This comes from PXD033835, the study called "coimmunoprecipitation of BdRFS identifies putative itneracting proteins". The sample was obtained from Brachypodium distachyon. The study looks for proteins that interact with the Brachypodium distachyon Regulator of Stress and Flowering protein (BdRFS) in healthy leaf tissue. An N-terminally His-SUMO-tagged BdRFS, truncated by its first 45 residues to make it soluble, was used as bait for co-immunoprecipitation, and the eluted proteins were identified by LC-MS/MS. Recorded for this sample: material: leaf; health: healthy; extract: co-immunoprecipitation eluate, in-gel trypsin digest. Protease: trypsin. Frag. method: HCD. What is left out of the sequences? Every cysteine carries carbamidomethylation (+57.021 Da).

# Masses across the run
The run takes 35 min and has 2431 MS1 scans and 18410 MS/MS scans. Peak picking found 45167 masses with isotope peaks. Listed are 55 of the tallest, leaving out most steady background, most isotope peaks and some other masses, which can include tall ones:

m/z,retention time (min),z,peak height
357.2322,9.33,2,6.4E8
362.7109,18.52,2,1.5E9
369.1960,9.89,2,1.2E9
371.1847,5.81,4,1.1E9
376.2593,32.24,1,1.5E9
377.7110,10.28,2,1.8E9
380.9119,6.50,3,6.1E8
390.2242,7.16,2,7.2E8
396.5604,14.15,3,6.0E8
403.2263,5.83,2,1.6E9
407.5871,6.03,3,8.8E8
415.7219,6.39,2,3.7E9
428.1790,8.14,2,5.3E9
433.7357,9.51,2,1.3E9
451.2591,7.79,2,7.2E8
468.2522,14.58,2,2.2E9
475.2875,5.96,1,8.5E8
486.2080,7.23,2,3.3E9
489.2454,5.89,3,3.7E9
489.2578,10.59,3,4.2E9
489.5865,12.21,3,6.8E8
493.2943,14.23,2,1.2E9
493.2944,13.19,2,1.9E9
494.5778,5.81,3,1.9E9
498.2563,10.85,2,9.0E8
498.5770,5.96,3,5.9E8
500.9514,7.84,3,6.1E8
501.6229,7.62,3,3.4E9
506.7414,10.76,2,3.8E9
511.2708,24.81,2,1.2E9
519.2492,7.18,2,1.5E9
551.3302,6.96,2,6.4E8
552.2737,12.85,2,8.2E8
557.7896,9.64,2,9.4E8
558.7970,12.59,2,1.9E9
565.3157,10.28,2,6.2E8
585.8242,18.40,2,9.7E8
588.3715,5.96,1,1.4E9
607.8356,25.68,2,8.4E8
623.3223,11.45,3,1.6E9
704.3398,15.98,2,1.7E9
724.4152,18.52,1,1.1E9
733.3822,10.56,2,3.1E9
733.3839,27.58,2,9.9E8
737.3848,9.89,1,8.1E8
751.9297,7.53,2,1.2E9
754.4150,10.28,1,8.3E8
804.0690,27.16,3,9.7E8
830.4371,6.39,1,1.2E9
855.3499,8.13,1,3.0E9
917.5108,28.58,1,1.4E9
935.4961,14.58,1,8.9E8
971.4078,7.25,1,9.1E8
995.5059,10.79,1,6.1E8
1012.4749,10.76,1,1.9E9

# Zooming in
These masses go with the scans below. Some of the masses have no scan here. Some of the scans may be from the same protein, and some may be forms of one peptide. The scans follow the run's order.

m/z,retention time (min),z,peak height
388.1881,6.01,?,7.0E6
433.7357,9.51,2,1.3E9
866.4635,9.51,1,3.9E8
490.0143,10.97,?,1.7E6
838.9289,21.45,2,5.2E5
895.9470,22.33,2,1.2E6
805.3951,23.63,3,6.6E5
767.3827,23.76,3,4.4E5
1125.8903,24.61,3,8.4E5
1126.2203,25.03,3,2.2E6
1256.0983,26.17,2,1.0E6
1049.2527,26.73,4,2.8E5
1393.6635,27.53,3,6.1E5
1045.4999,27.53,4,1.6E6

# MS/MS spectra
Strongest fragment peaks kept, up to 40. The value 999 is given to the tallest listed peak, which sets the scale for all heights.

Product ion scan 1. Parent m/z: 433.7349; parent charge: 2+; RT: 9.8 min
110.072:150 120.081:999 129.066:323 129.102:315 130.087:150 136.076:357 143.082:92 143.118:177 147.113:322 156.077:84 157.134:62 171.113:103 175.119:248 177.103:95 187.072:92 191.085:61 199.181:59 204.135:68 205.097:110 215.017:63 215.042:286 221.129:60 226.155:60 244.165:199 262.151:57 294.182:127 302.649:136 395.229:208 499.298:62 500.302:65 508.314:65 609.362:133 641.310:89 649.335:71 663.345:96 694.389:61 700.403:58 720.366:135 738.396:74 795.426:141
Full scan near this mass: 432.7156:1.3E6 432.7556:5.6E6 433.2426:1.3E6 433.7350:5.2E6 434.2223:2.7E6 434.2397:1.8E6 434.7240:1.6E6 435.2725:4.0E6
Possible sequences:
1. AGETITFK | 99%
Source protein: Plastocyanin (LOC100827604, I1H252)
Matched peaks: imm F at 120.08 | b2+ at 129.07 | y1+ at 147.11 | y1-H2O+ at 129.10 | y3+ at 395.23 | y1-NH3+ at 130.09 | y7+ at 795.43 | y5+ at 609.36 | y2+ at 294.18 | int. GE at 187.07 | y4+ at 508.31

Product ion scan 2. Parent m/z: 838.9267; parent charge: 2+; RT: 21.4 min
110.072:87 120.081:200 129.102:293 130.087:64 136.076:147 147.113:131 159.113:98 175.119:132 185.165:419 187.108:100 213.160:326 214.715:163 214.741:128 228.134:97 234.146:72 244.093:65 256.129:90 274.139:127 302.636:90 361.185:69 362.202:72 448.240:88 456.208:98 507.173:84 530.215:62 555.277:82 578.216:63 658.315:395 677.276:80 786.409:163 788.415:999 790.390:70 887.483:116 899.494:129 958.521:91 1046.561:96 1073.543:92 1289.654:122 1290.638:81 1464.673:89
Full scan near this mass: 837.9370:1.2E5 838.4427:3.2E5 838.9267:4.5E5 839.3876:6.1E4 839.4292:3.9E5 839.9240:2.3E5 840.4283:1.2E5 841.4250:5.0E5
Possible sequences:
1. IVFDEDAVPSGVDVSK | 99%
Source protein: Plastocyanin (LOC100827604, I1H252)
Matched peaks: y8+ at 788.42 | a2+ at 185.17 | b2+ at 213.16 | y1-H2O+ at 129.10 | imm F at 120.08 | y1+ at 147.11 | y9+ at 887.48 | int. VS at 187.11 | int. VS-CO at 159.11 | int. PSGVD at 456.21 | y11+ at 1073.54 | y10+ at 958.52 | y14+ at 1464.67 | y4+ at 448.24 | int. FDED at 507.17 | int. PSGVDV at 555.28 | y2+ at 234.15 | y1-NH3+ at 130.09

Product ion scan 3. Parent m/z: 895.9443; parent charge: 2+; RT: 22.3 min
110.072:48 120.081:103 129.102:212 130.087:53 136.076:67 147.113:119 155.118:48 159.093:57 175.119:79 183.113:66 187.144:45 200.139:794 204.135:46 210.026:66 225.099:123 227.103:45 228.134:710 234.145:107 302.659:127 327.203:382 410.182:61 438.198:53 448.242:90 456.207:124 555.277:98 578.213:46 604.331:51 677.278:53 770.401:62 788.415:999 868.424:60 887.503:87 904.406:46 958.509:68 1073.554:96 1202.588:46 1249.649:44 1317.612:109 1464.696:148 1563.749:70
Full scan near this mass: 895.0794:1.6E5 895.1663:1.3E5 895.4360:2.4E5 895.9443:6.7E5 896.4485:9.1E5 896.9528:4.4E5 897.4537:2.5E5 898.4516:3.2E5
Relative to scan 2, this peptide measures about 114.04 Da heavier. The peaks in common include that scan's y1+, y2+, y4+, y8+, y10+, y11+ and y14+. Shifted by that mass: that scan's b2+ to 327.20 (b3+ here).
Possible sequences:
1. NIVFDEDAVPSGVDVSK | 99%
Source protein: Plastocyanin (LOC100827604, I1H252)
Matched peaks: y8+ at 788.42 | a2+ at 200.14 | b2+ at 228.13 | b3+ at 327.20 | y1-H2O+ at 129.10 | y14+ at 1464.70 | int. PSGVD at 456.21 | y1+ at 147.11 | y13+ at 1317.61 | y2+ at 234.15 | imm F at 120.08 | int. PSGVDV at 555.28 | y11+ at 1073.55 | y4+ at 448.24 | y15+ at 1563.75 | y10+ at 958.51 | y8-H2O+ at 770.40 | y1-NH3+ at 130.09 | y6+ at 604.33 | y12+ at 1202.59 | b8+ at 904.41

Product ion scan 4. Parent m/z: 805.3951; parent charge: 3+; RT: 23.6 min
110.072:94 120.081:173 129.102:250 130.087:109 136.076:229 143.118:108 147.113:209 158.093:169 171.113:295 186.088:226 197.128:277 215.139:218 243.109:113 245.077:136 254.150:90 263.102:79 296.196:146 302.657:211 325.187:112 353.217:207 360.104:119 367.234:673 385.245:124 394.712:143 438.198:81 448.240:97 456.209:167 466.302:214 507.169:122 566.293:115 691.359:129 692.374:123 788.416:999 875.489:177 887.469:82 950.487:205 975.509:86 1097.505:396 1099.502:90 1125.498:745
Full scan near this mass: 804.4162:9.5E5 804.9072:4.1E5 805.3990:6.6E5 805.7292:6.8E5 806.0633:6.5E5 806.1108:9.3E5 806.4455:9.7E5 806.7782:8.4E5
Compared with scan 3, this peptide measures about 623.29 Da heavier. Shared peaks include that scan's y1+, y4+ and y8+. Moved by the same mass: scan 3's b3+ to 950.49 (b9+ here).
Possible sequences:
1. NAGFPHNIVFDEDAVPSGVDVSK | 90%
Source protein: Plastocyanin (LOC100827604, I1H252)
Matched peaks: y8+ at 788.42 | y1-H2O+ at 129.10 | b2+ at 186.09 | y1+ at 147.11 | b9+ at 950.49 | imm F at 120.08 | a2+ at 158.09 | int. PSGVD at 456.21 | y8++ at 394.71 | y7+ at 691.36 | int. FDED at 507.17 | int. DED at 360.10 | b3+ at 243.11 | y1-NH3+ at 130.09 | y4+ at 448.24 | imm H at 110.07

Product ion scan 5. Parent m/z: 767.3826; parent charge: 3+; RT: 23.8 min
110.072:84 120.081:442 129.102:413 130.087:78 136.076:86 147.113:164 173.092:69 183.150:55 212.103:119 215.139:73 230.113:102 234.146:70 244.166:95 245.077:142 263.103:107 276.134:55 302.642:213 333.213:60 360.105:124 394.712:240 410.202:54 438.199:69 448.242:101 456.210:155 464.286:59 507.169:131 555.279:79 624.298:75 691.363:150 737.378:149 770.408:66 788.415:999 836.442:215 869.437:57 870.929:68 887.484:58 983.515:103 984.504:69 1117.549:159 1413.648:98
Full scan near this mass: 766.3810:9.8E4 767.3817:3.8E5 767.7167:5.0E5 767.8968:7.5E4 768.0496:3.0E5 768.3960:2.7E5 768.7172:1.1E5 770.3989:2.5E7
Against scan 4, this peptide measures about 114.04 Da lighter. Recurring here: scan 4's y1+, y4+, y7+, y8+ and y8++. Moved by the same mass: scan 4's b9+ to 836.44 (b8+ here).
Possible sequences:
1. AGFPHNIVFDEDAVPSGVDVSK | 99%
Source protein: Plastocyanin (LOC100827604, I1H252)
Matched peaks: y8+ at 788.42 | imm F at 120.08 | y1-H2O+ at 129.10 | y8++ at 394.71 | b8+ at 836.44 | y1+ at 147.11 | int. PSGVD at 456.21 | y7+ at 691.36 | b7+ at 737.38 | int. DE at 245.08 | int. FDED at 507.17 | int. DED at 360.11 | int. FD at 263.10 | b9+ at 983.52 | y4+ at 448.24 | b13+ at 1413.65 | imm H at 110.07 | int. PSGVDV at 555.28 | y1-NH3+ at 130.09 | y2+ at 234.15 | y8-H2O+ at 770.41 | y3+ at 333.21 | y9+ at 887.48 | b3+ at 276.13

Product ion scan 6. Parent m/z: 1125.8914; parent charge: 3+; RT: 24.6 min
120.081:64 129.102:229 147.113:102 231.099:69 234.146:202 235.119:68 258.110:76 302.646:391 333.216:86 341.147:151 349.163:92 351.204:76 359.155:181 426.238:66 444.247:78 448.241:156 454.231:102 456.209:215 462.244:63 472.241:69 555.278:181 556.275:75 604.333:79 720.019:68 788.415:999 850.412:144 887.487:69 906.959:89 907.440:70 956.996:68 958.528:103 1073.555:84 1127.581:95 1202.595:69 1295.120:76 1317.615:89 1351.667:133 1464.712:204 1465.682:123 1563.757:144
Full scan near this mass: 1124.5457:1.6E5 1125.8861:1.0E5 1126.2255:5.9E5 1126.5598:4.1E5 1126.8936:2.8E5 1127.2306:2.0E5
Relative to scan 4, this peptide measures about 961.49 Da heavier. Shared peaks include scan 4's y1+, y4+ and y8+.
Possible sequences:
1. AGETITFKNNAGFPHNIVFDEDAVPSGVDVSK | 99%
Source protein: Plastocyanin (LOC100827604, I1H252)
Matched peaks: y8+ at 788.42 | y1-H2O+ at 129.10 | int. PSGVD at 456.21 | y2+ at 234.15 | b6-H2O+ at 555.28 | b4+ at 359.16 | y4+ at 448.24 | b4-H2O+ at 341.15 | b16++ at 850.41 | y15+ at 1563.76 | b13+ at 1351.67 | y10+ at 958.53 | b5-H2O+ at 454.23 | y1+ at 147.11 | int. PHN at 349.16 | y13+ at 1317.62 | b17++ at 906.96 | y3+ at 333.22 | y11+ at 1073.56 | y6+ at 604.33 | y9++ at 444.25 | b3+ at 258.11 | b5+ at 472.24 | int. ET at 231.10 | y9+ at 887.49 | y12+ at 1202.60 | int. PH at 235.12 | imm F at 120.08 | int. PHNI at 462.24

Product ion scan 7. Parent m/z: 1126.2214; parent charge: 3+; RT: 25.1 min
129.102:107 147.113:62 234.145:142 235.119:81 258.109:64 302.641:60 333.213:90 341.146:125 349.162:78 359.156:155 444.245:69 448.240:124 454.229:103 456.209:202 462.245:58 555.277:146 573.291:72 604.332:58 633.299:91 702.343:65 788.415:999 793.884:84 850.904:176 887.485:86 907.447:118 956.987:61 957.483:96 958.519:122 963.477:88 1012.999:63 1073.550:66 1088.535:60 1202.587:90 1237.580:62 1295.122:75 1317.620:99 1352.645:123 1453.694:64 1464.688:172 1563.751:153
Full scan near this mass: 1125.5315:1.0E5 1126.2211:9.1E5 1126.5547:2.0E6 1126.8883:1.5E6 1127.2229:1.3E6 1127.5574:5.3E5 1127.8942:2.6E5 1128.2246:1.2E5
Relative to scan 6, this peptide measures about 0.99 Da heavier. Recurring here: scan 6's y8+, y9+, y9++, y10+, y11+, y12+, y13+ and y15+. Moved by the same mass, divided by the ion's charge: that scan's b13+ to 1352.65, b16++ to 850.90, b17++ to 907.45.
Possible sequences:
1. AGETITFKN[Deamidated]NAGFPHNIVFDEDAVPSGVDVSK | 90%
2. AGETITFKNN[Deamidated]AGFPHNIVFDEDAVPSGVDVSK | 10%
Source protein: Plastocyanin (LOC100827604, I1H252)
Matched peaks for the leading candidate: y8+ at 788.42 | int. PSGVD at 456.21 | b16++ at 850.90 | y14+ at 1464.69 | b4+ at 359.16 | y15+ at 1563.75 | b6-H2O+ at 555.28 | y2+ at 234.15 | b4-H2O+ at 341.15 | y4+ at 448.24 | b13+ at 1352.65 | y10+ at 958.52 | b17++ at 907.45 | y1-H2O+ at 129.10 | b5-H2O+ at 454.23 | y13+ at 1317.62 | b18++ isotope at 957.48 | y3+ at 333.21 | y12+ at 1202.59 | b9+ at 963.48 | y9+ at 887.49 | b15++ at 793.88 | int. PH at 235.12 | int. PHN at 349.16 | b24++ at 1295.12 | b6+ at 573.29 | y9++ at 444.25 | y11+ at 1073.55 | b7-H2O+ at 702.34 | b3+ at 258.11 | y19++ at 1013.00 | y1+ at 147.11 | b18++ at 956.99 | y6+ at 604.33 | int. PHNI at 462.25

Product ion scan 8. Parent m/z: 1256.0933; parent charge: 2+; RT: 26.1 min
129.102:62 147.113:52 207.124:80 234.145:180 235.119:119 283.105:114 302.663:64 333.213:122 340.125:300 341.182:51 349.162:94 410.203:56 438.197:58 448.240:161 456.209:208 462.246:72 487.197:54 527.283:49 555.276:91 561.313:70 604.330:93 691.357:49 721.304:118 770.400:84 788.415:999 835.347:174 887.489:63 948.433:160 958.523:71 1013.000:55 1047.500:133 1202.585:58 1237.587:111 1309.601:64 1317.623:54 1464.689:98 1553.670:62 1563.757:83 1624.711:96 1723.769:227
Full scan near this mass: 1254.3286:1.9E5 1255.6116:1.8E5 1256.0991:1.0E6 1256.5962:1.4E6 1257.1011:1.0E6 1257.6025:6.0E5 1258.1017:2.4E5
Possible sequences:
1. N[Ammonia-loss]NAGFPHNIVFDEDAVPSGVDVSK | 35%
2. NN[Ammonia-loss]AGFPHNIVFDEDAVPSGVDVSK | 35%
Source protein: Plastocyanin (LOC100827604, I1H252), if the peptide is right
Matched peaks for the leading candidate: y8+ at 788.42 | b4+ at 340.13 | b16+ at 1723.77 | int. PSGVD at 456.21 | y2+ at 234.15 | b8+ at 835.35 | y4+ at 448.24 | b9+ at 948.43 | b10+ at 1047.50 | y3+ at 333.21 | int. PH at 235.12 | b7+ at 721.30 | b3+ at 283.11 | y14+ at 1464.69 | b15+ at 1624.71 | int. PHN at 349.16 | y6+ at 604.33 | int. PSGVDV at 555.28 | y8-H2O+ at 770.40 | y15+ at 1563.76 | int. PH-CO at 207.12 | int. PHNI at 462.25 | y10+ at 958.52 | int. PHNIV at 561.31 | b12+ at 1309.60 | y9+ at 887.49 | y1-H2O+ at 129.10 | b14+ at 1553.67 | y12+ at 1202.59 | y19++ at 1013.00 | y13+ at 1317.62 | b5+ at 487.20 | y1+ at 147.11 | int. VPSG at 341.18 | y7+ at 691.36

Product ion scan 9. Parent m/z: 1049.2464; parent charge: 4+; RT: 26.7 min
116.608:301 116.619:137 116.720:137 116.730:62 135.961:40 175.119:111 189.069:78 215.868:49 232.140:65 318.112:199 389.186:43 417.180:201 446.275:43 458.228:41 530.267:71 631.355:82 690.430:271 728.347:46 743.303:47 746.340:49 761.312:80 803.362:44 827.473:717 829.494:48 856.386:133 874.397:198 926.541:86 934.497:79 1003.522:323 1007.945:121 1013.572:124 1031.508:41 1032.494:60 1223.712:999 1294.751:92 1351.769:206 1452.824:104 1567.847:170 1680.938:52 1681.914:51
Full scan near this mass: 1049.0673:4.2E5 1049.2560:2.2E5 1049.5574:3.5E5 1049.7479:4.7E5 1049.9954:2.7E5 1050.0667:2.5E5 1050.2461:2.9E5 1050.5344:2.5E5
Possible sequences:
1. ISQEEYLNAPGETFSVTLTVPGTYGFYCEPHAGAGM[Oxidation]VGK | 60%
Source protein: Plastocyanin (LOC100827604, I1H252), if the peptide is right
Matched peaks: y19++ at 1007.95 | b4+ at 458.23
Probably mixed in: GMEVIDTGAPLSVPVGGATLGR (2+, m/z 1049.06): y1+ at 175.12 | b2+ at 189.07 | y2+ at 232.14 | b3+ at 318.11 | b4+ at 417.18 | y4+ at 446.28 | b5+ at 530.27 | y7+ at 631.36 | b7+ at 746.34 | b8+ at 803.36 | y9+ at 827.47 | b9+ at 874.40 | y10+ at 926.54 | y11+ at 1013.57 | y13+ at 1223.71 | y14+ at 1294.75 | y15+ at 1351.77 | y16+ at 1452.82 | y17+ at 1567.85 | y18+ at 1680.94

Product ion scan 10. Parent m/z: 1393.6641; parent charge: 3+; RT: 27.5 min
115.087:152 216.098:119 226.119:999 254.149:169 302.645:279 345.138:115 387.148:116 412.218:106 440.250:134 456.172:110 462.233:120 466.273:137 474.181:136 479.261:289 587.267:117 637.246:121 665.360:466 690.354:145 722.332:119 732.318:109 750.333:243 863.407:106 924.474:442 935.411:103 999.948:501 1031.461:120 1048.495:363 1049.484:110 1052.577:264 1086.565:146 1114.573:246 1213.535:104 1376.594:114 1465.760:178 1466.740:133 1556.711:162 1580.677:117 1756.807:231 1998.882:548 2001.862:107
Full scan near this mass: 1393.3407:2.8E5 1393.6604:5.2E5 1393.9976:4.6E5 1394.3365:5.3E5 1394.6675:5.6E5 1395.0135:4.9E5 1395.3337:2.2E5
Possible sequences:
1. ISQEEYLNAPGETFSVTLTVPGTYGFYCEPHAGAGMVGK via the M+1 peak | 90%
Source protein: Plastocyanin (LOC100827604, I1H252)
Matched peaks: int. APG at 226.12 | y19+ at 1998.88 | y19++ at 999.95 | y10+ at 924.47 | b9+ at 1048.50 | b6+ at 750.33 | int. VPG at 254.15 | y30-H2O++ at 1556.71 | y8+ at 690.35 | int. SQEE at 474.18 | b9-NH3+ at 1031.46 | int. YLNA at 462.23 | a6+ at 722.33 | y15+ at 1580.68 | b5+ at 587.27 | int. QEE at 387.15 | int. SQE at 345.14 | y13+ at 1376.59 | y20++ at 1049.48 | b6-H2O+ at 732.32 | b7+ at 863.41 | y12+ at 1213.54

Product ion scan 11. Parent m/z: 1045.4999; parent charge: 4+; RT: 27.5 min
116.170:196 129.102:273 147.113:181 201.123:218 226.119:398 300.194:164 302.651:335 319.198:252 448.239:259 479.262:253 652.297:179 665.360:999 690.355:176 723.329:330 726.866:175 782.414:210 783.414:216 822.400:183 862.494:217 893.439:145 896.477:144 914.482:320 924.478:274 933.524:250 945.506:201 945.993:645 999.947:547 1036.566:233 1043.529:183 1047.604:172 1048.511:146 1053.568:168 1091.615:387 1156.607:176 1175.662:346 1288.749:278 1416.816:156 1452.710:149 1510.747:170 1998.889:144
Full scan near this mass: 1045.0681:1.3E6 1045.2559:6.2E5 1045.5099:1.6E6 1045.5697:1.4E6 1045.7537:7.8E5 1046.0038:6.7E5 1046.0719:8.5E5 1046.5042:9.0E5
Possible sequences:
1. ISQEEYLNAPGETFSVTLTVPGTYGFYCEPHAGAGMVGK via the M+1 peak | 60%
Source protein: Plastocyanin (LOC100827604, I1H252), if the peptide is right
Matched peaks: y19++ at 999.95 | y10+ at 924.48 | y1-H2O+ at 129.10 | b2+ at 201.12 | y1+ at 147.11 | y8+ at 690.36 | y19+ at 1998.89

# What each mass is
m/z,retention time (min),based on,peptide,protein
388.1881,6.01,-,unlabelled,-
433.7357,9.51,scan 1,AGETITFK,Plastocyanin (I1H252)
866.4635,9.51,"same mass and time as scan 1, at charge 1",AGETITFK,Plastocyanin (I1H252)
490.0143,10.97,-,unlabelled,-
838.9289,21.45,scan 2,IVFDEDAVPSGVDVSK,Plastocyanin (I1H252)
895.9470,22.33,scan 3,NIVFDEDAVPSGVDVSK,Plastocyanin (I1H252)
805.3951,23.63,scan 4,NAGFPHNIVFDEDAVPSGVDVSK,Plastocyanin (I1H252)
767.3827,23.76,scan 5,AGFPHNIVFDEDAVPSGVDVSK,Plastocyanin (I1H252)
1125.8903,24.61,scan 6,AGETITFKNNAGFPHNIVFDEDAVPSGVDVSK,Plastocyanin (I1H252)
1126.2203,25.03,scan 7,AGETITFKN[Deamidated]NAGFPHNIVFDEDAVPSGVDVSK (site uncertain),Plastocyanin (I1H252)
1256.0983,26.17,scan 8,N[Ammonia-loss]NAGFPHNIVFDEDAVPSGVDVSK (only a guess),"Plastocyanin (I1H252), if the peptide is right"
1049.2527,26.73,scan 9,ISQEEYLNAPGETFSVTLTVPGTYGFYCEPHAGAGM[Oxidation]VGK (uncertain),"Plastocyanin (I1H252), if the peptide is right"
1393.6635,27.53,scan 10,ISQEEYLNAPGETFSVTLTVPGTYGFYCEPHAGAGMVGK via the M+1 peak,Plastocyanin (I1H252)
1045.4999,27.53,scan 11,ISQEEYLNAPGETFSVTLTVPGTYGFYCEPHAGAGMVGK via the M+1 peak (uncertain),"Plastocyanin (I1H252), if the peptide is right"

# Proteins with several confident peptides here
- Scans 1, 2, 3, 4, 5, 6, 7 and 10: 7 peptides of Plastocyanin (LOC100827604, I1H252). These scans cover residues 82-152 of its 156 residues. Scans 8, 9 and 11 may belong here too.